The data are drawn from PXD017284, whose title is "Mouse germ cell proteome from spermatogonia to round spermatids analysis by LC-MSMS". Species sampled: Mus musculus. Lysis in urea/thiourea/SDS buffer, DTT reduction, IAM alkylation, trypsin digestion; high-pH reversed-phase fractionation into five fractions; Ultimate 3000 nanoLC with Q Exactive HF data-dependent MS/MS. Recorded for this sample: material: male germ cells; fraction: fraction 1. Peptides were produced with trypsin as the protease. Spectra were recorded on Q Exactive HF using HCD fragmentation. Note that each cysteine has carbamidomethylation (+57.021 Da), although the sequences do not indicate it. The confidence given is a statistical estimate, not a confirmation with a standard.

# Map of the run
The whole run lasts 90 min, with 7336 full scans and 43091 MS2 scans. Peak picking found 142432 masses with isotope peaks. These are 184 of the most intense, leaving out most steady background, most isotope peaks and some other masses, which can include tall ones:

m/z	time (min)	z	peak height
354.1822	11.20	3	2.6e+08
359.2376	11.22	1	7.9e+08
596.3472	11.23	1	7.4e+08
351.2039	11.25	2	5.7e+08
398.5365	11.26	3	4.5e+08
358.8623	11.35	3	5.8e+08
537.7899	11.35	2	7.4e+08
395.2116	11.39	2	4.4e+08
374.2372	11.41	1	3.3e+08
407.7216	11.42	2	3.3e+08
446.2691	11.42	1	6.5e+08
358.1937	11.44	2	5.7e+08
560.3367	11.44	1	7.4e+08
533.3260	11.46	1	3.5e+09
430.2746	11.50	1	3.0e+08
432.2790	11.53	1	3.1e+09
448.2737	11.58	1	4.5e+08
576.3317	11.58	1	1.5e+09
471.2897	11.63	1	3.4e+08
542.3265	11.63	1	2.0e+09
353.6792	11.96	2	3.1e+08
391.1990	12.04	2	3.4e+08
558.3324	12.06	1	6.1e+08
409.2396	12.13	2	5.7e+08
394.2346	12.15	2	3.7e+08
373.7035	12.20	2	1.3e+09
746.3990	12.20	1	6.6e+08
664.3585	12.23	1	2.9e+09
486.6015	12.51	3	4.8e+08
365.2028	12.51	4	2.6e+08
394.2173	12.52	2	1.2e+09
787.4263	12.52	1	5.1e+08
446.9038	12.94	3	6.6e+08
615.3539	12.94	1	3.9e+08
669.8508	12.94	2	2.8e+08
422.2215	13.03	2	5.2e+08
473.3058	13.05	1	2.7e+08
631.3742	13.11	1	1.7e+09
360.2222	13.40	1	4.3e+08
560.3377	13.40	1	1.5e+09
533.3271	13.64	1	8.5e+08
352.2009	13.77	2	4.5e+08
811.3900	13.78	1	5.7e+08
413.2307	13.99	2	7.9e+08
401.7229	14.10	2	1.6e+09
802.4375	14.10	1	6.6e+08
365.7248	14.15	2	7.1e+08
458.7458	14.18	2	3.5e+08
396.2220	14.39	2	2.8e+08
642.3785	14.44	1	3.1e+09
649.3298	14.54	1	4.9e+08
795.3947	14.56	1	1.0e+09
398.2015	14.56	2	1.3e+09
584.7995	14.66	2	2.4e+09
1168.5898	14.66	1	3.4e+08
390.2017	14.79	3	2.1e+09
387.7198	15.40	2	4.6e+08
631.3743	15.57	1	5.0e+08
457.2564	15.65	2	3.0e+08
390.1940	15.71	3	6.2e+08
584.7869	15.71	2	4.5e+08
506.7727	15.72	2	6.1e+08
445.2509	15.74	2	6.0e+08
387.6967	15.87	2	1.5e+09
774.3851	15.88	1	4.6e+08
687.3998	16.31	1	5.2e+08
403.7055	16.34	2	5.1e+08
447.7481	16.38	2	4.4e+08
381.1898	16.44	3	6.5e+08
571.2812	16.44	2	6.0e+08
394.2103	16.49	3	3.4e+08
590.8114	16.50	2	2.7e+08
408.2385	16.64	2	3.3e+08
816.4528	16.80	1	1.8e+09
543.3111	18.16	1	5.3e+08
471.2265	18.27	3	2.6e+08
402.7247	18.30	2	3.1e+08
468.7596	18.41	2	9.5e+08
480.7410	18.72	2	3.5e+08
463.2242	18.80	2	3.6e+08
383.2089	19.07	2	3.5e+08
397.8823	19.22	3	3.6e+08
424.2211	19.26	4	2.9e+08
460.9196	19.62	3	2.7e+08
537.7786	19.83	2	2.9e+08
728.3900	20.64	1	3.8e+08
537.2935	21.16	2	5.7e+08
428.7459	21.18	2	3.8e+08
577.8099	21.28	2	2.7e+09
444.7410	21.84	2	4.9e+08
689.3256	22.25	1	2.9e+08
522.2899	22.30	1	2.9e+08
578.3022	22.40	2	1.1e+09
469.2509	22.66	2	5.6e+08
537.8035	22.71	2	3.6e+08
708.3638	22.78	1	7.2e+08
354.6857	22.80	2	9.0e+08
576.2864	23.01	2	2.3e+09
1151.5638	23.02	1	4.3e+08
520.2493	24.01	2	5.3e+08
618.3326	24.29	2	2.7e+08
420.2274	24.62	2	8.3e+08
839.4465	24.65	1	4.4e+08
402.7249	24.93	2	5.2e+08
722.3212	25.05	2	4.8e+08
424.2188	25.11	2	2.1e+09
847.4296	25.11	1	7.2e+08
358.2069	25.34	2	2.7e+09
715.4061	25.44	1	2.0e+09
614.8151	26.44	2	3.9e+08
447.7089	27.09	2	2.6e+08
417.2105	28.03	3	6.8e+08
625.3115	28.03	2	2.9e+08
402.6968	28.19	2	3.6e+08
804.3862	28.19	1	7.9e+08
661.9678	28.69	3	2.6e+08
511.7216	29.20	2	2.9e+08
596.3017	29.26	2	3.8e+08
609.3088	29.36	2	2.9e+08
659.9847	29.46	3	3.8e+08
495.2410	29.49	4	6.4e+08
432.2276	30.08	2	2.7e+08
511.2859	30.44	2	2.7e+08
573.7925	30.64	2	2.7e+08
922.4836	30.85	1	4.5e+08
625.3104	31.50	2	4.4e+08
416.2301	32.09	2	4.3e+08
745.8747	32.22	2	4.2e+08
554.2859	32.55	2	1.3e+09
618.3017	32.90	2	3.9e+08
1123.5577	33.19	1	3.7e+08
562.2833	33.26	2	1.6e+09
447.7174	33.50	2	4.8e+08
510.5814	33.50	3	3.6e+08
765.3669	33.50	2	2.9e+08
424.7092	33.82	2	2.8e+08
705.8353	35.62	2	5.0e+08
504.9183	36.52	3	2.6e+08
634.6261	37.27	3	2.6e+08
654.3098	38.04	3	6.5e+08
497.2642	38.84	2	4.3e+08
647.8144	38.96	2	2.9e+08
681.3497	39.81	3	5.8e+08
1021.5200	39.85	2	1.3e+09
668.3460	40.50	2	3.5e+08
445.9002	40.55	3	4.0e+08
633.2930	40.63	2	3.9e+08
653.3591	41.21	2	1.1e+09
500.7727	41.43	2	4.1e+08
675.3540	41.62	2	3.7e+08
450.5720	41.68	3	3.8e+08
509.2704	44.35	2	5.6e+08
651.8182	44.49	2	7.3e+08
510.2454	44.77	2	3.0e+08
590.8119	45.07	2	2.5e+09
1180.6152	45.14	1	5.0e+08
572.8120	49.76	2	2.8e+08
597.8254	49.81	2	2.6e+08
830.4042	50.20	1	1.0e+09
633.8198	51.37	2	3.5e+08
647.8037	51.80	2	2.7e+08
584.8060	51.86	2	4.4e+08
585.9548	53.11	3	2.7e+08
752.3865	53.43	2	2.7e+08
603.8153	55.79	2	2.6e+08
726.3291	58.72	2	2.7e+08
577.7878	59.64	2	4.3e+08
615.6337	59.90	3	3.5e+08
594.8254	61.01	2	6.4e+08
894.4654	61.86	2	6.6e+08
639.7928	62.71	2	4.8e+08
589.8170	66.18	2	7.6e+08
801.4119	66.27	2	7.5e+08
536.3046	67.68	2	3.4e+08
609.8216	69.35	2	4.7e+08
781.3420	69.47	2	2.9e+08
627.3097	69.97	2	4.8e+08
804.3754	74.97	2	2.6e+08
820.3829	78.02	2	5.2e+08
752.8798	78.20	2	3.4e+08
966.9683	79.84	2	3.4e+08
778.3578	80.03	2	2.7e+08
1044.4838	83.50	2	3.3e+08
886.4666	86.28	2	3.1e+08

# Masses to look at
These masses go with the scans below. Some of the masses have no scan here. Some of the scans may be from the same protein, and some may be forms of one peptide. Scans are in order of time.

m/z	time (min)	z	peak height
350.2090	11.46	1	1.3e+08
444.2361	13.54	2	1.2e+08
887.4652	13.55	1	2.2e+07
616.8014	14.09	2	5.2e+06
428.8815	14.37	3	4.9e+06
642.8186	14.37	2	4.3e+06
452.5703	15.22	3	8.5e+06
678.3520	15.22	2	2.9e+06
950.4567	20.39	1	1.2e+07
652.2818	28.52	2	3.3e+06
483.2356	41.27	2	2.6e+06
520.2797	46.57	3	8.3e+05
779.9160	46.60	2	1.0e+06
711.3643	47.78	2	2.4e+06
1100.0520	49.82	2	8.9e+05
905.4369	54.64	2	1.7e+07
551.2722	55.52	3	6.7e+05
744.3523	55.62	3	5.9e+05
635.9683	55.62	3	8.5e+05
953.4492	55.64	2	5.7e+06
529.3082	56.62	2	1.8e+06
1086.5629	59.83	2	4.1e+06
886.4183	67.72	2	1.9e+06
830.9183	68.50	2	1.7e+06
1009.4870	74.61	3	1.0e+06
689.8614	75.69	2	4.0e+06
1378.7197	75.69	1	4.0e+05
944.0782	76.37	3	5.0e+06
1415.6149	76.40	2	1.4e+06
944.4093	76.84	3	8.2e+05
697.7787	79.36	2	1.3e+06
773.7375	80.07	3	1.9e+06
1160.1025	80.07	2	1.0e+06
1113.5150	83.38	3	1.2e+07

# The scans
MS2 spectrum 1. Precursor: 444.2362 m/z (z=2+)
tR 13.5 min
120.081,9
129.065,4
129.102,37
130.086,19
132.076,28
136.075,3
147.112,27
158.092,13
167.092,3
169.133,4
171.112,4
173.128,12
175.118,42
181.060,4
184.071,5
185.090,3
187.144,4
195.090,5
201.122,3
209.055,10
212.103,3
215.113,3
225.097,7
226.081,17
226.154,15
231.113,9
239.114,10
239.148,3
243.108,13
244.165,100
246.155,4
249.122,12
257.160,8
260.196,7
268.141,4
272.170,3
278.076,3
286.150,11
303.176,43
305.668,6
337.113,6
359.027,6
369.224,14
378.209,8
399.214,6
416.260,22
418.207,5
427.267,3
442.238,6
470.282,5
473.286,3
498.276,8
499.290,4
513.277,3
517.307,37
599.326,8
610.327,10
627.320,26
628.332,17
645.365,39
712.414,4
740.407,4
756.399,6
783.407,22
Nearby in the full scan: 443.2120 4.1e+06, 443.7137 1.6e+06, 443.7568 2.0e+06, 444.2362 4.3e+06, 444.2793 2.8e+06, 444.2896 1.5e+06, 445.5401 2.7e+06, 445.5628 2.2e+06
Ranked matches: {"NQQTIGAR": "firm"}
Source protein: eIF5-mimic protein 2 (Bzw1, Q9CQC6)
Annotation:
175.118: y1 +R
246.155: y2 +A
303.176: y3 +G
416.260: y4 +I
517.307: y5 +T
645.365: y6 +Q
243.108: b2 +NQ
158.092: y1-NH3
286.150: y3-NH3
756.399: y7-NH3
378.209: y7-H2O^2+
225.097: b2-H2O
226.081: b2-NH3
215.113: a2

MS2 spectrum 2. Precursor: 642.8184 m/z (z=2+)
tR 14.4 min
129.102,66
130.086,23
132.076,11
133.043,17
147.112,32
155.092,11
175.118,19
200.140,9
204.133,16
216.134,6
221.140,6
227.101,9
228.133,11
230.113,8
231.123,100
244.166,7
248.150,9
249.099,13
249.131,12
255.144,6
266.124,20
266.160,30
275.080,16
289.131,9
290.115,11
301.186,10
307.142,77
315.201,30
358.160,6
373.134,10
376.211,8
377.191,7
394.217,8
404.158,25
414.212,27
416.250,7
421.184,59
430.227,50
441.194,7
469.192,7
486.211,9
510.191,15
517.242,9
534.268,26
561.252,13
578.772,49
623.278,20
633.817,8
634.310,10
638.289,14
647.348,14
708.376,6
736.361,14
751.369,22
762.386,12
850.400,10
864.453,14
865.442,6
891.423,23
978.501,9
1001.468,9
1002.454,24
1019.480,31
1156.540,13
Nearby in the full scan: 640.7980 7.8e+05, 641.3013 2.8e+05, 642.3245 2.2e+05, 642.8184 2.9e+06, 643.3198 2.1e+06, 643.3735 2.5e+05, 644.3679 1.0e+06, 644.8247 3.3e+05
Ranked matches: {"KHQEDIINCK": "firm"}
Source protein: Synaptonemal complex protein 1 (Sycp1, Q62209)
Annotation:
147.112: y1 +K
307.142: y2 +C
421.184: y3 +N
534.268: y4 +I
647.348: y5 +I
762.386: y6 +D
891.423: y7 +E
1019.480: y8 +Q
1156.540: y9 +H
578.772: y9^2+
266.160: b2 +KH
394.217: b3 +Q
638.289: b5 +ED
751.369: b6 +I
864.453: b7 +I
978.501: b8 +N
129.102: y1-H2O
130.086: y1-NH3
289.131: y2-H2O
290.115: y2-NH3
404.158: y3-NH3
517.242: y4-NH3
1001.468: y8-H2O
1002.454: y8-NH3
248.150: b2-H2O
249.131: b2-NH3
376.211: b3-H2O
377.191: b3-NH3
561.252: b9-NH3^2+
633.817: p-H2O^2+
634.310: p-NH3^2+
200.140: internal IN-CO
228.133: internal IN
266.124: internal HQ
275.080: internal NC
358.160: internal EDI
373.134: internal QED
510.191: internal HQED
133.043: imm C(cam)

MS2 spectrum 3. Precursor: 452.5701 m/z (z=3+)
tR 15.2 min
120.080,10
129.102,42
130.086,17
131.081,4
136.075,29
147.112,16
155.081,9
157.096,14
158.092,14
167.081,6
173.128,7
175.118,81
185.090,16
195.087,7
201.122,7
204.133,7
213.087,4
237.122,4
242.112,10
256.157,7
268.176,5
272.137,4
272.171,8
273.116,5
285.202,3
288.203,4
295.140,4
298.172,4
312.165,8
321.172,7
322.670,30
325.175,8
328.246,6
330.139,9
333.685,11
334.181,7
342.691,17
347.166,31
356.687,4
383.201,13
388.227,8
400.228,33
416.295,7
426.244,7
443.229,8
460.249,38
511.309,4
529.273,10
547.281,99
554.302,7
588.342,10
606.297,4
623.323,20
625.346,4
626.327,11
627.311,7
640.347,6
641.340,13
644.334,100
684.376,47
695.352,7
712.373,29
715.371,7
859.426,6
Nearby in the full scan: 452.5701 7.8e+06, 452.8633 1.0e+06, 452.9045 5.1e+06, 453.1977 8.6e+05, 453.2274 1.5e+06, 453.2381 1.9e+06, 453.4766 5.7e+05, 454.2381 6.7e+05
Ranked matches: {"KRDPGSAPSLGDR": "firm"}
Source protein: DNA polymerase delta catalytic subunit (Pold1, P52431)
Annotation:
175.118: y1 +R
347.166: y3 +GD
460.249: y4 +L
547.281: y5 +S
644.334: y6 +P
322.670: y6^2+
715.371: y7 +A
859.426: y9 +GS
285.202: b2 +KR
400.228: b3 +D
554.302: b5 +PG
641.340: b6 +S
321.172: b6^2+
712.373: b7 +A
356.687: b7^2+
158.092: y1-NH3
272.137: y2-H2O
273.116: y2-NH3
330.139: y3-NH3
529.273: y5-H2O
626.327: y6-H2O
627.311: y6-NH3
268.176: b2-NH3
383.201: b3-NH3
623.323: b6-H2O
312.165: b6-H2O^2+
684.376: a7
155.081: internal PG
157.096: internal PS-CO
167.081: internal PS-H2O
173.128: internal SL-CO
185.090: internal PS
201.122: internal SL
213.087: internal DP
242.112: internal PGS

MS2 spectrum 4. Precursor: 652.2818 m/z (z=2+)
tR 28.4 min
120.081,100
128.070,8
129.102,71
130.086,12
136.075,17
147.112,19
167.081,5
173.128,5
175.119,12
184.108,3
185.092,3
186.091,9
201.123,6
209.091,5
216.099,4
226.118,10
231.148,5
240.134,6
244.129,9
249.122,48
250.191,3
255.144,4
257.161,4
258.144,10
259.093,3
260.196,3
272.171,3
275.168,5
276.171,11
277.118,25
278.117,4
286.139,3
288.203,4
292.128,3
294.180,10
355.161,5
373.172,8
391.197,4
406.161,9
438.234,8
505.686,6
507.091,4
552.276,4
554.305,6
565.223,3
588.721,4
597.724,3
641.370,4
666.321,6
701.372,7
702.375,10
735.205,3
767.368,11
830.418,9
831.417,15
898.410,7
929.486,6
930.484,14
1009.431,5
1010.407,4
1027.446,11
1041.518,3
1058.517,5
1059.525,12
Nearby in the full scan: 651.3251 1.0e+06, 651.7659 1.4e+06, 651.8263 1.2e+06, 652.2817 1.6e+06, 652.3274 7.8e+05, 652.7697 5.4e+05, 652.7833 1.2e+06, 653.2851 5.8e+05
Ranked matches: {"FEEMTNNYQK": "firm"}
Source protein: Synaptonemal complex protein 1 (Sycp1, Q62209)
Annotation:
147.112: y1 +K
275.168: y2 +Q
438.234: y3 +Y
552.276: y4 +N
666.321: y5 +N
767.368: y6 +T
898.410: y7 +M
1027.446: y8 +E
277.118: b2 +FE
406.161: b3 +E
129.102: y1-H2O
130.086: y1-NH3
257.161: y2-H2O
258.144: y2-NH3
1009.431: y8-H2O
249.122: a2
216.099: internal TN
259.093: internal EE
292.128: internal YQ
120.081: imm F
136.075: imm Y
Further peaks fit a co-eluting peptide: DKEVEFGGPAPR, 2+, precursor 651.32. Ions: y1 175.119, b2 244.129, y2 272.171, b3 373.172, y6 554.305, y7 701.372, y8 830.418, y9 929.486

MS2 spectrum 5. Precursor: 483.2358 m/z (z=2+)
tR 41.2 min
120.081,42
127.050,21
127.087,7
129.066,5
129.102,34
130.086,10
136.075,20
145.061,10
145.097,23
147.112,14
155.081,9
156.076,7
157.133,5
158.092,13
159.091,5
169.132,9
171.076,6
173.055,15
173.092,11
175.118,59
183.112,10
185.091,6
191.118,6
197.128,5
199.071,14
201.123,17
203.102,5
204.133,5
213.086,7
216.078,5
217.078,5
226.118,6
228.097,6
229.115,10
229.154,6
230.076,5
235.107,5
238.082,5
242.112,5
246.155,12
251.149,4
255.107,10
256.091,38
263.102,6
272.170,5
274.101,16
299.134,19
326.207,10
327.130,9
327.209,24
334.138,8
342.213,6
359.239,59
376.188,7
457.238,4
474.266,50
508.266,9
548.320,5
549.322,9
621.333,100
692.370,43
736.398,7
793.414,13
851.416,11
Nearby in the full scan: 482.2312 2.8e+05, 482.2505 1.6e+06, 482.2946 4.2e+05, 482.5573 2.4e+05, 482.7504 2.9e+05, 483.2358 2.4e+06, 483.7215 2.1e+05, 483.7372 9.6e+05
Ranked matches: {"GDTAFDLAR": "firm"}
Source protein: Cyclin-dependent kinase 4 inhibitor C (Cdkn2c, Q60772)
Annotation:
175.118: y1 +R
246.155: y2 +A
359.239: y3 +L
474.266: y4 +D
621.333: y5 +F
692.370: y6 +A
793.414: y7 +T
173.055: b2 +GD
274.101: b3 +T
158.092: y1-NH3
342.213: y3-NH3
457.238: y4-NH3
256.091: b3-H2O
327.130: b4-H2O
145.061: a2
145.097: internal TA-CO
155.081: internal TA-H2O
173.092: internal TA
235.107: internal FD-CO
263.102: internal FD
334.138: internal AFD
376.188: internal FDL
120.081: imm F

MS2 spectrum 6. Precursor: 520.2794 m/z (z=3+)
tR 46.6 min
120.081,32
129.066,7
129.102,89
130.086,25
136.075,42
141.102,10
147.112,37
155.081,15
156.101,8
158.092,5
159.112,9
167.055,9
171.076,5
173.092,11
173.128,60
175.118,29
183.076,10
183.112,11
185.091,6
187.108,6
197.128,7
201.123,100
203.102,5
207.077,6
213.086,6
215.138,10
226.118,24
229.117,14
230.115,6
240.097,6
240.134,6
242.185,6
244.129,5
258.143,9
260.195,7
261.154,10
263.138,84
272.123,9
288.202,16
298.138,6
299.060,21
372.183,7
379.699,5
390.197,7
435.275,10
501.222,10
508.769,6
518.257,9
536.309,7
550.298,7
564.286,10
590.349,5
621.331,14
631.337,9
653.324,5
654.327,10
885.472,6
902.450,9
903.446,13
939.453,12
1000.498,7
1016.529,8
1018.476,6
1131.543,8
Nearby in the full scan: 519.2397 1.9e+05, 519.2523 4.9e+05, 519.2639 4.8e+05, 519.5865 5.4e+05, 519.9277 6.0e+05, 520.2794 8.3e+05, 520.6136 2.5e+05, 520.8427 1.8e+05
Ranked matches: {"VSLKLEEEIQENK": "firm"}
Source protein: Synaptonemal complex protein 1 (Sycp1, Q62209)
Annotation:
147.112: y1 +K
261.154: y2 +N
390.197: y3 +E
518.257: y4 +Q
631.337: y5 +I
1018.476: y8 +EEE
1131.543: y9 +L
187.108: b2 +VS
129.102: y1-H2O
130.086: y1-NH3
244.129: y2-NH3
372.183: y3-H2O
501.222: y4-NH3
621.331: y10-H2O^2+
159.112: a2

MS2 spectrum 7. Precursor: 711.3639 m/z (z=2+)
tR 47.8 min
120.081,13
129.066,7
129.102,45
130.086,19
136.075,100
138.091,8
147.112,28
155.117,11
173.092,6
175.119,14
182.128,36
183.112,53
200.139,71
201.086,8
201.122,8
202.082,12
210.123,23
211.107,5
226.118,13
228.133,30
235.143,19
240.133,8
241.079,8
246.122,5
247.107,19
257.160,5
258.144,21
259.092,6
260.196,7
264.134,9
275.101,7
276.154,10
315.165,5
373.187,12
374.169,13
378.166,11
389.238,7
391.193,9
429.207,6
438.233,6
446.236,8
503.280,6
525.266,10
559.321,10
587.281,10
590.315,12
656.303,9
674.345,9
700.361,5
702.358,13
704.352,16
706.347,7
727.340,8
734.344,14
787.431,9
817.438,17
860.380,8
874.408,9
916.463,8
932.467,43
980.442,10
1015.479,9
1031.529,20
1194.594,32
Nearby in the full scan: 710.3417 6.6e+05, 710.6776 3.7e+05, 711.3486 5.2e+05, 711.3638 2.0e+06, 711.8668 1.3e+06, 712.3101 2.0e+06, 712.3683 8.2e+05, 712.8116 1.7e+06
Ranked matches: {"QVYVDLNSNIEK": "firm"}
Source protein: Synaptonemal complex protein 1 (Sycp1, Q62209)
Annotation:
147.112: y1 +K
276.154: y2 +E
389.238: y3 +I
503.280: y4 +N
590.315: y5 +S
704.352: y6 +N
817.438: y7 +L
932.467: y8 +D
1031.529: y9 +V
1194.594: y10 +Y
228.133: b2 +QV
391.193: b3 +Y
129.102: y1-H2O
130.086: y1-NH3
258.144: y2-H2O
210.123: b2-H2O
211.107: b2-NH3
373.187: b3-H2O
374.169: b3-NH3
587.281: b5-H2O
700.361: b6-H2O
1015.479: b9-H2O
200.139: a2
702.358: p-H2O^2+
202.082: internal NS
315.165: internal LNS
378.166: internal YVD
429.207: internal LNSN
136.075: imm Y
Further peaks fit a co-eluting peptide: QYEEFAMSYQK, 2+, precursor 712.31. Ions: y3 438.233, y4 525.266, y5 656.303, y6 727.340, y7 874.408

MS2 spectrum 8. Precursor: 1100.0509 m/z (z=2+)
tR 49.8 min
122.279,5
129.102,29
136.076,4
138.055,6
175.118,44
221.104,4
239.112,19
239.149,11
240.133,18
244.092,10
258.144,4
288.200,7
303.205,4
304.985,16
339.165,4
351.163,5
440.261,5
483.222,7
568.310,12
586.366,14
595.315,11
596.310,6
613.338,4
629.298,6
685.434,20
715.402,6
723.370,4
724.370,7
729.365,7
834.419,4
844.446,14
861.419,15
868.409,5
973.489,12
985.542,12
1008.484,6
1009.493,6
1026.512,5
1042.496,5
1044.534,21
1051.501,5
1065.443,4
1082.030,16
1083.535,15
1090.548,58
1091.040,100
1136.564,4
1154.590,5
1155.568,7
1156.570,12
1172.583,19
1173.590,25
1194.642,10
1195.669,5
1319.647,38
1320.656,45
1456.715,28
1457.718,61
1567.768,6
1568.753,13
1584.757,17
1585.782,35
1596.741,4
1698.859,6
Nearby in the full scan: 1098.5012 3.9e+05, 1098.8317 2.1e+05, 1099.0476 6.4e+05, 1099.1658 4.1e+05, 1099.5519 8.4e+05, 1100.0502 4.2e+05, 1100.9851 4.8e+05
Ranked matches: {"QKENIQHFQAEEEANLLR at M+2": "firm"}
Source protein: Serine/threonine-protein kinase TAO1 (Taok1, Q5F2E8)
Annotation:
175.118: y1 +R
288.200: y2 +L
586.366: y5 +ANL
715.402: y6 +E
844.446: y7 +E
973.489: y8 +E
1044.534: y9 +A
1172.583: y10 +Q
1319.647: y11 +F
1456.715: y12 +H
1584.757: y13 +Q
613.338: b5
1026.512: y9-H2O
1154.590: y10-H2O
1155.568: y10-NH3
1567.768: y13-NH3
239.149: b2-H2O
240.133: b2-NH3
483.222: b4-NH3
595.315: b5-H2O
596.310: b5-NH3
723.370: b6-H2O
724.370: b6-NH3
861.419: b7-NH3
1008.484: b8-NH3
1136.564: b9-NH3
1090.548: p-NH3^2+
244.092: internal EN
258.144: internal KE
1009.493: b8-NH3 M+1
1091.040: p-NH3^2+ M+1
1156.570: y10-NH3 M+1
1173.590: y10 M+1
1320.656: y11 M+1
1457.718: y12 M+1

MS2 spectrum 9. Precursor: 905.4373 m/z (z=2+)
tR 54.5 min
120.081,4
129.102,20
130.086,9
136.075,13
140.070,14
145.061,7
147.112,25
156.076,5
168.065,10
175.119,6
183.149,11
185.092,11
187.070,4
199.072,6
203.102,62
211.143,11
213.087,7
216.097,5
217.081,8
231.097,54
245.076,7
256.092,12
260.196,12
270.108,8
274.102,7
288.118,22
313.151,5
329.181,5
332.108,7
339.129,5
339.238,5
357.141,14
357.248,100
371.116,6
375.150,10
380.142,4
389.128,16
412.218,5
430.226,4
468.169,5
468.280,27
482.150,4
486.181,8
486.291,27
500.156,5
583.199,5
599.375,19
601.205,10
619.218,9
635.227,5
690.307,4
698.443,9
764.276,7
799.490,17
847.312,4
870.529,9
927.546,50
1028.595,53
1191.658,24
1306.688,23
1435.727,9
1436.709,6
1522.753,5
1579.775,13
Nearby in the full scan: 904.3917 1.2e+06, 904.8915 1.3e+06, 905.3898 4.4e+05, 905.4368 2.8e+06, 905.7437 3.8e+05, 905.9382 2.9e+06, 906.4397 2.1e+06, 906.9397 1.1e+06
Ranked matches: {"TEGSEDYTGATVIEPLK": "firm"}
Source protein: DNA polymerase delta catalytic subunit (Pold1, P52431)
Annotation:
147.112: y1 +K
260.196: y2 +L
357.248: y3 +P
486.291: y4 +E
599.375: y5 +I
698.443: y6 +V
799.490: y7 +T
870.529: y8 +A
927.546: y9 +G
1028.595: y10 +T
1191.658: y11 +Y
1306.688: y12 +D
1435.727: y13 +E
1522.753: y14 +S
1579.775: y15 +G
231.097: b2 +TE
288.118: b3 +G
375.150: b4 +S
619.218: b6 +ED
129.102: y1-H2O
130.086: y1-NH3
339.238: y3-H2O
468.280: y4-H2O
213.087: b2-H2O
270.108: b3-H2O
357.141: b4-H2O
486.181: b5-H2O
601.205: b6-H2O
764.276: b7-H2O
203.102: a2
145.061: internal GS
183.149: internal PL-CO
187.070: internal EG
199.072: internal SE-H2O
211.143: internal PL
217.081: internal SE
245.076: internal ED
256.092: internal EGS-H2O
274.102: internal EGS
329.181: internal GATV
332.108: internal SED
380.142: internal DYT
389.128: internal GSED
136.075: imm Y

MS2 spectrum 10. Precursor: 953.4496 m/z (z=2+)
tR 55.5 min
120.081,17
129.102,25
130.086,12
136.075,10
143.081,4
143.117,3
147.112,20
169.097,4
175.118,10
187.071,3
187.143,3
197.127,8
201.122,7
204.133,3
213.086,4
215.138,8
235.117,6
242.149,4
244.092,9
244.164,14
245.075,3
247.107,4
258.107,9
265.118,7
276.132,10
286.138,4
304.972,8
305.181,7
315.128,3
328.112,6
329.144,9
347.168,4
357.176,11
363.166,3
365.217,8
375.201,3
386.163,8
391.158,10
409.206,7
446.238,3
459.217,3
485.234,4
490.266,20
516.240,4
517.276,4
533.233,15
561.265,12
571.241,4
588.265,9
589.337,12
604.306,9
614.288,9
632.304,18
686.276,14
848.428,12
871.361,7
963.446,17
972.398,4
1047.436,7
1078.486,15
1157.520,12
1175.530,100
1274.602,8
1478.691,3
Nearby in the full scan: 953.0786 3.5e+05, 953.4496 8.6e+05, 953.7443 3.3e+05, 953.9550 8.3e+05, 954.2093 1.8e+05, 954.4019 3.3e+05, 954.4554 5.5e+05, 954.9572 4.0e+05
Ranked matches: {"AAVDAGFVPN(deam)DMQVGQTGK": "firm"}
Source protein: Electron transfer flavoprotein subunit alpha, mitochondrial (Etfa, Q99LC5)
Annotation:
147.112: y1 +K
204.133: y2 +G
305.181: y3 +T
490.266: y5 +GQ
589.337: y6 +V
848.428: y8 +MQ
963.446: y9 +D
1078.486: y10 +N(deam)
1175.530: y11 +P
588.265: y11^2+
1274.602: y12 +V
1478.691: y14 +GF
143.081: b2 +AA
242.149: b3 +V
357.176: b4 +D
485.234: b6 +AG
632.304: b7 +F
129.102: y1-H2O
130.086: y1-NH3
1157.520: y11-H2O
614.288: b7-H2O
604.306: a7
187.071: internal DA
197.127: internal VP
213.086: internal PN(deam)
244.092: internal DAG
276.132: internal AGF
286.138: internal AVD
328.112: internal PN(deam)D
375.201: internal AGFV
391.158: internal DAGF
686.276: internal PN(deam)DMQV
120.081: imm F

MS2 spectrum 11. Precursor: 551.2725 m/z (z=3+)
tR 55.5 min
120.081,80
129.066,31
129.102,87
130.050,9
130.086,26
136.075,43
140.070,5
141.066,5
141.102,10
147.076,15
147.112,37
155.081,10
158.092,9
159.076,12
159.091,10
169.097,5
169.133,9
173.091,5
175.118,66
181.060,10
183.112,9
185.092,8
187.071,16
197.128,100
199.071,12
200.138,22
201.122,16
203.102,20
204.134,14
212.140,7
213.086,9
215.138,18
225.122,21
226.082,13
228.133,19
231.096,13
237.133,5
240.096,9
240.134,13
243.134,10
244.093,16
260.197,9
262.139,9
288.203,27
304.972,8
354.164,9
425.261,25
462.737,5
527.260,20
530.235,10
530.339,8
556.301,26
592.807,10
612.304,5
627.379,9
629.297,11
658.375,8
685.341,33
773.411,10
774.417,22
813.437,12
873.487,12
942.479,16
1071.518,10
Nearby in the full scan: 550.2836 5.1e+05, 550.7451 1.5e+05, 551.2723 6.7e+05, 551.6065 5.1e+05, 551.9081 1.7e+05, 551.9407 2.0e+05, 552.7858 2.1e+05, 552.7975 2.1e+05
Ranked matches: {"(pyro)-QIENLEEKEMHLR": "firm"}
Source protein: Synaptonemal complex protein 1 (Sycp1, Q62209)
Annotation:
175.118: y1 +R
288.203: y2 +L
425.261: y3 +H
556.301: y4 +M
685.341: y5 +E
813.437: y6 +K
942.479: y7 +E
1071.518: y8 +E
592.807: y9^2+ +L
225.122: b2 +(pyro)-QI
354.164: b3 +E
158.092: y1-NH3
462.737: y7-H2O^2+
527.260: y8-H2O^2+
197.128: a2

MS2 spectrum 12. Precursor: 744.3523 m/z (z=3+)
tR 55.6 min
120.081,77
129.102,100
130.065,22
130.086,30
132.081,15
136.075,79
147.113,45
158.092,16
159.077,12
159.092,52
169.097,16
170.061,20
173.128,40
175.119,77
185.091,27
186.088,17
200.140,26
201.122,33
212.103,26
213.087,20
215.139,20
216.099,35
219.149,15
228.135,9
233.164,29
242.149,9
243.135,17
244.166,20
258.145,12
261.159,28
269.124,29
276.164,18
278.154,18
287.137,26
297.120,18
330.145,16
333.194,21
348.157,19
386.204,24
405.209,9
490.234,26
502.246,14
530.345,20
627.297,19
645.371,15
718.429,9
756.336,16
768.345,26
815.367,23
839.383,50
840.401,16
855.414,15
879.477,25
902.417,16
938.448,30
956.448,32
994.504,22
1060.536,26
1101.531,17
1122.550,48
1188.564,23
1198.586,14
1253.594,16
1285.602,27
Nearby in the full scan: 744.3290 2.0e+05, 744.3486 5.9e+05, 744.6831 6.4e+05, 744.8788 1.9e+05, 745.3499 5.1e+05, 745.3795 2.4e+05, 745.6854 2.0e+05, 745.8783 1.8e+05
Ranked matches: {"ASQVVFTNGEEITVEHPDMK": "good"}
Source protein: Kinesin-like protein KIF14 (Kif14, L0N7N1)
Annotation:
147.113: y1 +K
278.154: y2 +M
490.234: y4 +PD
627.297: y5 +H
756.336: y6 +E
855.414: y7 +V
956.448: y8 +T
1198.586: y10 +EI
159.077: b2 +AS
287.137: b3 +Q
386.204: b4 +V
129.102: y1-H2O
130.086: y1-NH3
938.448: y8-H2O
269.124: b3-H2O
120.081: imm F

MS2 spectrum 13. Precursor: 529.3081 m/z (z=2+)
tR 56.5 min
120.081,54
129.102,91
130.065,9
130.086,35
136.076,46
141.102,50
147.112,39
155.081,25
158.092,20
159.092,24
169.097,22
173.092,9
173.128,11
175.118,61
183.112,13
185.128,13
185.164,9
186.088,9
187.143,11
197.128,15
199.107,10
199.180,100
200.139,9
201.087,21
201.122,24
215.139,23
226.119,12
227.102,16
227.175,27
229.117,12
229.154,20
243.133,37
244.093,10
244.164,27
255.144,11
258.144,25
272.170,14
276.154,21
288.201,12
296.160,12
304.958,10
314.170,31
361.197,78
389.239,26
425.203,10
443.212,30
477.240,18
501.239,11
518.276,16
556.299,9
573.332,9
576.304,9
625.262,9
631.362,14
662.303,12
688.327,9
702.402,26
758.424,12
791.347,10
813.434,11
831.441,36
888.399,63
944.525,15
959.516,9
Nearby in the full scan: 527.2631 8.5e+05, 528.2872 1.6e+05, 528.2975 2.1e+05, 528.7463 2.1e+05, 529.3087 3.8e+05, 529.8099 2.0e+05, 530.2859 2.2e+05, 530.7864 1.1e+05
Ranked matches: {"ILEALEIEK": "firm"}
Source protein: Kinesin-like protein KIF14 (Kif14, L0N7N1)
Annotation:
147.112: y1 +K
276.154: y2 +E
389.239: y3 +I
518.276: y4 +E
631.362: y5 +L
702.402: y6 +A
831.441: y7 +E
944.525: y8 +L
227.175: b2 +IL
129.102: y1-H2O
130.086: y1-NH3
258.144: y2-H2O
813.434: y7-H2O
199.180: a2
296.160: internal LEA-H2O
314.170: internal LEA
443.212: internal EALE

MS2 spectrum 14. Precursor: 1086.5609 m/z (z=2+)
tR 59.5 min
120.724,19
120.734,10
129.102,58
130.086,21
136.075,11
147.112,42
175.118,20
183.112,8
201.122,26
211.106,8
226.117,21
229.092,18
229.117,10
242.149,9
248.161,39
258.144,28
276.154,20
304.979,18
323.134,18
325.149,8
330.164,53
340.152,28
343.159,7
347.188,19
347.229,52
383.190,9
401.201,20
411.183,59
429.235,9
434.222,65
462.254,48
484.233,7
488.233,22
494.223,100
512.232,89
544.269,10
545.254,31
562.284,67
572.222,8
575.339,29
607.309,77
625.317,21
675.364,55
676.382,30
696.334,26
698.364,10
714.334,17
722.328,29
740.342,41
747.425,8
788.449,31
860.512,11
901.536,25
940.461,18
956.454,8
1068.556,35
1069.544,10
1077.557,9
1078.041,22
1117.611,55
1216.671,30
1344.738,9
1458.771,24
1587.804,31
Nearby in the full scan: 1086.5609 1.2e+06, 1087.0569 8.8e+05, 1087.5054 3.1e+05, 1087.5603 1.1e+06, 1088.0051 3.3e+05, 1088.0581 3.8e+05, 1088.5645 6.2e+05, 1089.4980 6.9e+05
Ranked matches: {"EVNNKENQVSELLIQSAEK": "firm"}
Source protein: Synaptonemal complex protein 1 (Sycp1, Q62209)
Annotation:
147.112: y1 +K
276.154: y2 +E
347.188: y3 +A
434.222: y4 +S
562.284: y5 +Q
675.364: y6 +I
788.449: y7 +L
901.536: y8 +L
1117.611: y10 +SE
1216.671: y11 +V
1344.738: y12 +Q
1458.771: y13 +N
1587.804: y14 +E
229.117: b2 +EV
343.159: b3 +N
714.334: b6 +NKE
129.102: y1-H2O
130.086: y1-NH3
258.144: y2-H2O
330.164: y3-NH3
544.269: y5-H2O
545.254: y5-NH3
211.106: b2-H2O
325.149: b3-H2O
696.334: b6-H2O
940.461: b17-NH3^2+
201.122: a2
1077.557: p-H2O^2+
1078.041: p-NH3^2+
229.092: internal NN
242.149: internal IQ
429.235: internal VSEL

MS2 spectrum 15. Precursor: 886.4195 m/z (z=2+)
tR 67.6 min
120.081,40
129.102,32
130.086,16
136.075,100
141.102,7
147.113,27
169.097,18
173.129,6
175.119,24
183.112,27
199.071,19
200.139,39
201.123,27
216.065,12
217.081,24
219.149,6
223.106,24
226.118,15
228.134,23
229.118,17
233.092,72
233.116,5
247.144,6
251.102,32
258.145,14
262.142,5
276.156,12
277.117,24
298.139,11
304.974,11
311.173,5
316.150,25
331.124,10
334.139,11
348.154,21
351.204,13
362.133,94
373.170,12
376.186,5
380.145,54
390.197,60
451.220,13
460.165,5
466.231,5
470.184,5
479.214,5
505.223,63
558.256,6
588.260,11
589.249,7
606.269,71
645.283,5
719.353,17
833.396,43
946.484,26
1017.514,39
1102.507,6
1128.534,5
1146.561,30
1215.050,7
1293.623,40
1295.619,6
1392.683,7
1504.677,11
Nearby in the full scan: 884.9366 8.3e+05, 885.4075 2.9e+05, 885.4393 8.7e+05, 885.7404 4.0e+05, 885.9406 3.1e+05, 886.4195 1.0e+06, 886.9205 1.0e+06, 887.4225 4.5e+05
Ranked matches: {"YSEVFEAINITN(deam)NEK": "good"}
Source protein: Casein kinase II subunit alpha (Csnk2a1, Q60737)
Annotation:
147.113: y1 +K
276.156: y2 +E
390.197: y3 +N
505.223: y4 +N(deam)
606.269: y5 +T
719.353: y6 +I
833.396: y7 +N
946.484: y8 +I
1017.514: y9 +A
1146.561: y10 +E
1293.623: y11 +F
1392.683: y12 +V
251.102: b2 +YS
380.145: b3 +E
479.214: b4 +V
129.102: y1-H2O
130.086: y1-NH3
258.145: y2-H2O
373.170: y3-NH3
588.260: y5-H2O
589.249: y5-NH3
1128.534: y10-H2O
233.092: b2-H2O
362.133: b3-H2O
223.106: a2
451.220: a4
199.071: internal SE-H2O
200.139: internal IN-CO
201.123: internal EV-CO
217.081: internal SE
219.149: internal VF-CO
228.134: internal IN
229.118: internal EV
247.144: internal VF
277.117: internal FE
298.139: internal SEV-H2O
316.150: internal SEV
331.124: internal TN(deam)N
348.154: internal FEA
376.186: internal EVF
460.165: internal TN(deam)NE
120.081: imm F
136.075: imm Y

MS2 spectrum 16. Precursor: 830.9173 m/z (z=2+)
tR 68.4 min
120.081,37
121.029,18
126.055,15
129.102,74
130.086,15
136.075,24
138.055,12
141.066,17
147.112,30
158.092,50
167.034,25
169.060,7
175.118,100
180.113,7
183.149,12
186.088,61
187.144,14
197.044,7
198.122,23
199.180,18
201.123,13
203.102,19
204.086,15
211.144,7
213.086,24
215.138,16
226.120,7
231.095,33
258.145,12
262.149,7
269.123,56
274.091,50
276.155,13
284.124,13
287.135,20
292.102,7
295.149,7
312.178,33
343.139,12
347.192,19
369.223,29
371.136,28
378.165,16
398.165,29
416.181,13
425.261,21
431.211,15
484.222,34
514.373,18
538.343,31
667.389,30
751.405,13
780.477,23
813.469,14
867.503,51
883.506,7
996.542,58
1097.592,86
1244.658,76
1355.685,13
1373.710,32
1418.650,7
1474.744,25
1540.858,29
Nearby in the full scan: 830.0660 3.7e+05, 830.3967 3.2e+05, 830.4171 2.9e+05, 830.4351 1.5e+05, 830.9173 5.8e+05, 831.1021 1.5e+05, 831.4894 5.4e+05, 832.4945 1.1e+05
Ranked matches: {"NATEFTESLELLHR at M+1": "firm"}
Source protein: Peroxisomal ATPase PEX1 (Pex1, Q5BL07)
Annotation:
175.118: y1 +R
312.178: y2 +H
425.261: y3 +L
538.343: y4 +L
667.389: y5 +E
780.477: y6 +L
867.503: y7 +S
996.542: y8 +E
1097.592: y9 +T
1244.658: y10 +F
1373.710: y11 +E
1474.744: y12 +T
186.088: b2 +NA
287.135: b3 +T
416.181: b4 +E
295.149: y2-NH3
1355.685: y11-H2O
169.060: b2-NH3
269.123: b3-H2O
398.165: b4-H2O
158.092: a2
201.123: internal SL
378.165: internal TEF
431.211: internal TESL
120.081: imm F

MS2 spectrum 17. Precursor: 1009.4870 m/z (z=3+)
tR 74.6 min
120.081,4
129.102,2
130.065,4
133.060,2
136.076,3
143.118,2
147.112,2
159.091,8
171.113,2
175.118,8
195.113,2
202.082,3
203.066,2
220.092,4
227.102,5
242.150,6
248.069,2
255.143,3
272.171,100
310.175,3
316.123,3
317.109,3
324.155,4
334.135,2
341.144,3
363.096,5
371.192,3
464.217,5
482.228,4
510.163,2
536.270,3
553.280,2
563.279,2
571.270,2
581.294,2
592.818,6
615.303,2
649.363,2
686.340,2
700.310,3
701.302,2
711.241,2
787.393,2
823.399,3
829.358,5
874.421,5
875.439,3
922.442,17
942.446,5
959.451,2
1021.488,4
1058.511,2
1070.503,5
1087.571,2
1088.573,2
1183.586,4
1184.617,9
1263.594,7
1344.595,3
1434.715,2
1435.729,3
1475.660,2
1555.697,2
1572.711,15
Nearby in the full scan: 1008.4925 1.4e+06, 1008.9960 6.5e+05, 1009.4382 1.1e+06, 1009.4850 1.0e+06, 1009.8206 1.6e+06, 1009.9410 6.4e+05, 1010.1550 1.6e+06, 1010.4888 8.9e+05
Ranked matches: {"LQEAEEELQLPPEGTVGGQFSTADIDPR": "firm"}
Source protein: DNA polymerase delta catalytic subunit (Pold1, P52431)
Annotation:
175.118: y1 +R
272.171: y2 +P
615.303: y5 +DID
686.340: y6 +A
787.393: y7 +T
874.421: y8 +S
1021.488: y9 +F
1263.594: y12 +GGQ
922.442: y18^2+
242.150: b2 +LQ
371.192: b3 +E
571.270: b5 +AE
700.310: b6 +E
829.358: b7 +E
942.446: b8 +L
1070.503: b9 +Q
1183.586: b10 +L
255.143: y2-NH3
195.113: internal PP
227.102: internal PE
324.155: internal PPE
581.294: internal PPEGTV
120.081: imm F

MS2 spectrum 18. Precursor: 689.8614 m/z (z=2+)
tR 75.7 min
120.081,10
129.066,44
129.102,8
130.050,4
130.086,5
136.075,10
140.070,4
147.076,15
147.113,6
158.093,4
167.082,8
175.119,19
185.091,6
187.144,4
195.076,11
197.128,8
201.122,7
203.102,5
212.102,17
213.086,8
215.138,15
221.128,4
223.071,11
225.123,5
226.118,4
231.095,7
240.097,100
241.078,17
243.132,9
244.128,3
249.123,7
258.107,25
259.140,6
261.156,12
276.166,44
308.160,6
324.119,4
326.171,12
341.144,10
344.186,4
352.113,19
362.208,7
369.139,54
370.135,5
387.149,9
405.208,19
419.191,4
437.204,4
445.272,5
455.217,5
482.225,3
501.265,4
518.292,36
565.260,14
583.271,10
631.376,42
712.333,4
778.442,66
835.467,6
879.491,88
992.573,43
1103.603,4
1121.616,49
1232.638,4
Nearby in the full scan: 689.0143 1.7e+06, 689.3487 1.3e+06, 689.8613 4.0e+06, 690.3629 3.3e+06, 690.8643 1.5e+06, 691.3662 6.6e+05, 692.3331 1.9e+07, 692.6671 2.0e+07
Ranked matches: {"EQELTFLLETR": "firm"}
Source protein: Synaptonemal complex protein 1 (Sycp1, Q62209)
Annotation:
175.119: y1 +R
276.166: y2 +T
405.208: y3 +E
518.292: y4 +L
631.376: y5 +L
778.442: y6 +F
879.491: y7 +T
992.573: y8 +L
1121.616: y9 +E
258.107: b2 +EQ
387.149: b3 +E
158.093: y1-NH3
259.140: y2-NH3
501.265: y4-NH3
1103.603: y9-H2O
1232.638: y10-NH3
240.097: b2-H2O
241.078: b2-NH3
369.139: b3-H2O
482.225: b4-H2O
583.271: b5-H2O
187.144: internal LT-CO
197.128: internal LT-H2O
203.102: internal ET-CO
213.086: internal ET-H2O
215.138: internal LT
221.128: internal TF-CO
225.123: internal EL-H2O
231.095: internal ET
243.132: internal EL
249.123: internal TF
362.208: internal LTF
120.081: imm F

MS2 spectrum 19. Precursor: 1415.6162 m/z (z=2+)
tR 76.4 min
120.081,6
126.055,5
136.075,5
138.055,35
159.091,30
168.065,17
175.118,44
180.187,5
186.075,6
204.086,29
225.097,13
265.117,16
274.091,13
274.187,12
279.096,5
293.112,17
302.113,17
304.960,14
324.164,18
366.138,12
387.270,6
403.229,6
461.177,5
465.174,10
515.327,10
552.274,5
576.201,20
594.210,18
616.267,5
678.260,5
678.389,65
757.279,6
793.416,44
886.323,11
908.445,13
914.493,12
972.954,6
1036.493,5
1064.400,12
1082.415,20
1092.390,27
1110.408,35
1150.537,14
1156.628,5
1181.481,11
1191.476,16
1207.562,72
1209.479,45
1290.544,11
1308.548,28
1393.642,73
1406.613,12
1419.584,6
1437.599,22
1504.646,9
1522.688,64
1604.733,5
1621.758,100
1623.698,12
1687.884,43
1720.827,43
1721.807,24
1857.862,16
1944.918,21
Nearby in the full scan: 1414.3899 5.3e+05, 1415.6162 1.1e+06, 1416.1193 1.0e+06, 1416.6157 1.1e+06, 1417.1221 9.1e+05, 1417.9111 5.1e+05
Ranked matches: {"EYWDYESHVVEWGNQDDYQLVR": "firm"}
Source protein: Casein kinase II subunit alpha (Csnk2a1, Q60737)
Annotation:
175.118: y1 +R
274.187: y2 +V
387.270: y3 +L
515.327: y4 +Q
678.389: y5 +Y
793.416: y6 +D
908.445: y7 +D
1036.493: y8 +Q
1150.537: y9 +N
1207.562: y10 +G
1393.642: y11 +W
1522.688: y12 +E
1621.758: y13 +V
1720.827: y14 +V
1857.862: y15 +H
1944.918: y16 +S
972.954: y16^2+
293.112: b2 +EY
594.210: b4 +WD
757.279: b5 +Y
886.323: b6 +E
1110.408: b8 +SH
1209.479: b9 +V
1308.548: b10 +V
1437.599: b11 +E
1604.733: y13-NH3
461.177: b3-H2O
576.201: b4-H2O
1092.390: b8-H2O
1191.476: b9-H2O
1290.544: b10-H2O
1419.584: b11-H2O
265.117: a2
1082.415: a8
1181.481: a9
1406.613: p-H2O^2+
225.097: internal SH
279.096: internal DY
302.113: internal WD
324.164: internal SHV
465.174: internal YWD
136.075: imm Y
159.091: imm W

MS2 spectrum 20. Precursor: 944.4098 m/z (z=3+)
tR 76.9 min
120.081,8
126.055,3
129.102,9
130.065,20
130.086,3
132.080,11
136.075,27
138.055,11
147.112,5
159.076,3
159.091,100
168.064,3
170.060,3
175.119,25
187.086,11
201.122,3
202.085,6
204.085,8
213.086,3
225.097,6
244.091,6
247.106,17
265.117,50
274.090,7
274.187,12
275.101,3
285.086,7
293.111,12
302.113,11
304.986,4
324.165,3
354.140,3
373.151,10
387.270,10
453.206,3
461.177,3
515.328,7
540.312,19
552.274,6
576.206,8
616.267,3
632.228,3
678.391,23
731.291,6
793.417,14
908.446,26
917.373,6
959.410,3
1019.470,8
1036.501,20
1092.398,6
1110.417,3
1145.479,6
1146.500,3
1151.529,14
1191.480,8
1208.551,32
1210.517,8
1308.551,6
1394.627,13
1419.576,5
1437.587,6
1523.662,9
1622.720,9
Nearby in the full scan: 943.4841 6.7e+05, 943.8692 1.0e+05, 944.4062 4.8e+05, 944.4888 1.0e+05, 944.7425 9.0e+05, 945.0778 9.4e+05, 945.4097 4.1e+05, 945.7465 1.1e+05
Compared with scan 19, the neutral mass is about 0.99 Da heavier. Recurring here: scan 19's y1, y2, y3, y4, y5, y6, y7 and y8. Shifted by that mass: that scan's y9 to 1151.529, y10 to 1208.551, y11 to 1394.627, y12 to 1523.662.
Ranked matches: {"EYWDYESHVVEWGN(deam)QDDYQLVR": "firm"}
Source protein: Casein kinase II subunit alpha (Csnk2a1, Q60737)
Annotation:
175.119: y1 +R
274.187: y2 +V
387.270: y3 +L
515.328: y4 +Q
678.391: y5 +Y
793.417: y6 +D
908.446: y7 +D
1036.501: y8 +Q
1151.529: y9 +N(deam)
1208.551: y10 +G
1394.627: y11 +W
1523.662: y12 +E
293.111: b2 +EY
1110.417: b8
1308.551: b10 +VV
1437.587: b11 +E
1019.470: y8-NH3
275.101: b2-H2O
461.177: b3-H2O
576.206: b4-H2O
1092.398: b8-H2O
1191.480: b9-H2O
1419.576: b11-H2O
265.117: a2
225.097: internal SH
244.091: internal N(deam)Q
302.113: internal WD
324.165: internal SHV
354.140: internal ESH
373.151: internal EWG
453.206: internal ESHV
136.075: imm Y
159.091: imm W

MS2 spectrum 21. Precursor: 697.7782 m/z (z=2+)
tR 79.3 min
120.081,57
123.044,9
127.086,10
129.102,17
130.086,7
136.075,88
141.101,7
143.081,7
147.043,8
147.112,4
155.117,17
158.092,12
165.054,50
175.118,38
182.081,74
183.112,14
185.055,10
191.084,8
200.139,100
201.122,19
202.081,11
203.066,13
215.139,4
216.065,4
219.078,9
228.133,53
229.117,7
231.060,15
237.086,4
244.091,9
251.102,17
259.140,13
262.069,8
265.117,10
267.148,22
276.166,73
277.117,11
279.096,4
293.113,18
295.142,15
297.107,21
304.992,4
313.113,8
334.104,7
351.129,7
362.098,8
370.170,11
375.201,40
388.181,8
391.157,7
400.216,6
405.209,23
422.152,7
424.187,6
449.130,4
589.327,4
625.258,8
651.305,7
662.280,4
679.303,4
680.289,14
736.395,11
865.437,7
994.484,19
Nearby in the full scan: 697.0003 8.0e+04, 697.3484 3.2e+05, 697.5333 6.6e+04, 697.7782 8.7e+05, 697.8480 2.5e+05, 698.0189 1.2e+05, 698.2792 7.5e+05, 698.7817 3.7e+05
Ranked matches: {"NIFFENSMDDY": "fair"}
Source protein: Protein SCAI (Scai, Q8C8N2), if the peptide is right
Annotation:
182.081: y1 +Y
297.107: y2 +D
228.133: b2 +NI
375.201: b3 +F
651.305: b5 +FE
279.096: y2-H2O
200.139: a2
334.104: internal SMD
362.098: internal MDD
391.157: internal FEN
424.187: internal FFE
449.130: internal SMDD
120.081: imm F
136.075: imm Y

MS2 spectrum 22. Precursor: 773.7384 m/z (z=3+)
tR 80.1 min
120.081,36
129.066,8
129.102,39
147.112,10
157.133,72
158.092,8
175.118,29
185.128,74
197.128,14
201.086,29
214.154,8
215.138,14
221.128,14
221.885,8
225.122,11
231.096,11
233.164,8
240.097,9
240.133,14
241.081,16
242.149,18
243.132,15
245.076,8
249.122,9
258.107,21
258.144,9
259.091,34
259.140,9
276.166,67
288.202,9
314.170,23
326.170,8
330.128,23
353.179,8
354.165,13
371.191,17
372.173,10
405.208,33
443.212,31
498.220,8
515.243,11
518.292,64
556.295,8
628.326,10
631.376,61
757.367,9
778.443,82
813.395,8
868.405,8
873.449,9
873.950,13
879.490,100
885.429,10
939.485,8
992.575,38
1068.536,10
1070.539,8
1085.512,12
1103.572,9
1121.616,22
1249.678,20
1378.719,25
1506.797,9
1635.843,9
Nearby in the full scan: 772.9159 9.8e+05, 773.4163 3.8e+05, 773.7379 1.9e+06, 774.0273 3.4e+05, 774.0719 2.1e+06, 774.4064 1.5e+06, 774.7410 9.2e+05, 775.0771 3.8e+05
Relative to scan 18, the neutral mass is about 940.49 Da heavier. The peaks in common include that scan's y2, y3, y4, y5, y6, y7, y8 and y9.
Ranked matches: {"LAEELQEKEQELTFLLETR": "firm"}
Source protein: Synaptonemal complex protein 1 (Sycp1, Q62209)
Annotation:
175.118: y1 +R
276.166: y2 +T
405.208: y3 +E
518.292: y4 +L
631.376: y5 +L
778.443: y6 +F
879.490: y7 +T
992.575: y8 +L
1121.616: y9 +E
1249.678: y10 +Q
1378.719: y11 +E
1635.843: y13 +EK
1103.572: y18^2+
185.128: b2 +LA
314.170: b3 +E
443.212: b4 +E
556.295: b5 +L
813.395: b7 +QE
1070.539: b9 +KE
158.092: y1-NH3
259.140: y2-NH3
873.449: y14-H2O^2+
873.950: y14-NH3^2+
157.133: a2
197.128: internal LT-H2O
201.086: internal AE
214.154: internal LQ-CO
215.138: internal LT
221.128: internal TF-CO
225.122: internal EL-H2O
231.096: internal ET
240.097: internal QE-H2O
240.133: internal EK-H2O
241.081: internal EE-H2O
242.149: internal LQ
243.132: internal EL
249.122: internal TF
258.107: internal QE
258.144: internal EK
259.091: internal EE
330.128: internal AEE
353.179: internal ELQ-H2O
354.165: internal EEL-H2O
371.191: internal ELQ
372.173: internal EEL
515.243: internal QEKE
120.081: imm F

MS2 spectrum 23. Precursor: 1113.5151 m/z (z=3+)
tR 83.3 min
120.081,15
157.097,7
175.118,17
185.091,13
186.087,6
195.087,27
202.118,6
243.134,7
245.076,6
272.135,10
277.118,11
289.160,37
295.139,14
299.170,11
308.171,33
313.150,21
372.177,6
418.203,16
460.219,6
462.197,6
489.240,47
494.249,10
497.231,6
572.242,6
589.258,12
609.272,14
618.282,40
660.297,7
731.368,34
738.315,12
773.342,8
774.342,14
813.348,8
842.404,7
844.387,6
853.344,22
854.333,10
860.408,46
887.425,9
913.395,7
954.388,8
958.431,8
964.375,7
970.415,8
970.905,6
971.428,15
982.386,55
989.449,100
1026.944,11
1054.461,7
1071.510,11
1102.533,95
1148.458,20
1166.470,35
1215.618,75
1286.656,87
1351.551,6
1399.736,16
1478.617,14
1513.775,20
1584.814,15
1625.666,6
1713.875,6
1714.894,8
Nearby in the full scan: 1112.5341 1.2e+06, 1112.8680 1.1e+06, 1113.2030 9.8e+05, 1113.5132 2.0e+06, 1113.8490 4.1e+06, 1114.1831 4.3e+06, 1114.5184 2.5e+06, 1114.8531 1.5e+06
Ranked matches: {"GHLWDEDEPSPSQFEANLALLEEIEAENR": "firm"}
Source protein: DNA polymerase delta catalytic subunit (Pold1, P52431)
Annotation:
175.118: y1 +R
289.160: y2 +N
418.203: y3 +E
489.240: y4 +A
618.282: y5 +E
731.368: y6 +I
860.408: y7 +E
989.449: y8 +E
1102.533: y9 +L
1215.618: y10 +L
1286.656: y11 +A
1399.736: y12 +L
1513.775: y13 +N
1584.814: y14 +A
195.087: b2 +GH
308.171: b3 +L
494.249: b4 +W
609.272: b5 +D
738.315: b6 +E
853.344: b7 +D
982.386: b8 +E
1166.470: b10 +PS
1478.617: b13 +PSQ
1625.666: b14 +F
813.348: b14^2+
1026.944: b18^2+
272.135: y2-NH3
842.404: y7-H2O
964.375: b8-H2O
1148.458: b10-H2O
954.388: a8
157.097: internal PS-CO
185.091: internal PS
186.087: internal AN
243.134: internal LE
245.076: internal DE
277.118: internal FE
295.139: internal PSQ-H2O
299.170: internal ANL
313.150: internal PSQ
372.177: internal LEE
460.219: internal PSQF
462.197: internal FEAN
497.231: internal PSPSQ
589.258: internal PSQFE
660.297: internal PSQFEA
120.081: imm F

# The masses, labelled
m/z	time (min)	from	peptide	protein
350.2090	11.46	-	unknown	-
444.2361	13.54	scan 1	NQQTIGAR	Bzw1
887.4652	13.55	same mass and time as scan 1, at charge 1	NQQTIGAR	Bzw1
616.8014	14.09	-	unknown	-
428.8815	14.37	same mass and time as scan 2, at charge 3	KHQEDIINCK	Sycp1
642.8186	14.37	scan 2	KHQEDIINCK	Sycp1
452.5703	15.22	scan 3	KRDPGSAPSLGDR	Pold1
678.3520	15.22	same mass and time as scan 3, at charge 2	KRDPGSAPSLGDR	Pold1
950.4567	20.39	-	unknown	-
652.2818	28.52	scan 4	FEEMTNNYQK	Sycp1
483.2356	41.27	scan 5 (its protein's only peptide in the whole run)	GDTAFDLAR	Cdkn2c (rests on one peptide)
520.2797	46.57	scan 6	VSLKLEEEIQENK	Sycp1
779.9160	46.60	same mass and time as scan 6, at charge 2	VSLKLEEEIQENK	Sycp1
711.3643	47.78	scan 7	QVYVDLNSNIEK	Sycp1
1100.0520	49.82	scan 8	QKENIQHFQAEEEANLLR at M+2	Taok1
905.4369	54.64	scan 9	TEGSEDYTGATVIEPLK	Pold1
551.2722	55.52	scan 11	(pyro)-QIENLEEKEMHLR	Sycp1
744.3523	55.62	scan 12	ASQVVFTNGEEITVEHPDMK	Kif14
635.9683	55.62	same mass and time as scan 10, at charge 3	AAVDAGFVPN(deam)DMQVGQTGK	Etfa
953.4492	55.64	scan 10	AAVDAGFVPN(deam)DMQVGQTGK	Etfa
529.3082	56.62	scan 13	ILEALEIEK	Kif14
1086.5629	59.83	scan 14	EVNNKENQVSELLIQSAEK	Sycp1
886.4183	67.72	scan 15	YSEVFEAINITN(deam)NEK	Csnk2a1
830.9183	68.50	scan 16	NATEFTESLELLHR at M+1	Pex1
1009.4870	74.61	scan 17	LQEAEEELQLPPEGTVGGQFSTADIDPR	Pold1
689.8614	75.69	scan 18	EQELTFLLETR	Sycp1
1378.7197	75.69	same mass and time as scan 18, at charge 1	EQELTFLLETR	Sycp1
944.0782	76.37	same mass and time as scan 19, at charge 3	EYWDYESHVVEWGNQDDYQLVR	Csnk2a1
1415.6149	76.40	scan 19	EYWDYESHVVEWGNQDDYQLVR	Csnk2a1
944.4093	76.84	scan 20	EYWDYESHVVEWGN(deam)QDDYQLVR	Csnk2a1
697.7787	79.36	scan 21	NIFFENSMDDY (uncertain)	Scai, if the peptide is right
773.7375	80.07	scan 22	LAEELQEKEQELTFLLETR	Sycp1
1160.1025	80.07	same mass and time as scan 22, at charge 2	LAEELQEKEQELTFLLETR	Sycp1
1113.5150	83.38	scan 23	GHLWDEDEPSPSQFEANLALLEEIEAENR	Pold1

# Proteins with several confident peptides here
- Scans 2, 4, 6, 7, 11, 14, 18 and 22: 8 peptides of Synaptonemal complex protein 1 (Sycp1, Q62209). These scans cover residues 155-167, 206-217, 257-275, 453-471, 540-549, 558-570 and 675-684 of its 993 residues.
- Scans 3, 9, 17 and 23: 4 peptides of DNA polymerase delta catalytic subunit (Pold1, P52431). These scans cover residues 20-76, 573-589 and 907-919 of its 1105 residues.
- Scans 12 and 13: 2 peptides of Kinesin-like protein KIF14 (Kif14, L0N7N1). These scans cover residues 412-431 and 1086-1094 of its 1674 residues.
- Scans 15, 19 and 20: 2 peptides of Casein kinase II subunit alpha (Csnk2a1, Q60737). These scans cover residues 22-43 and 50-64 of its 391 residues.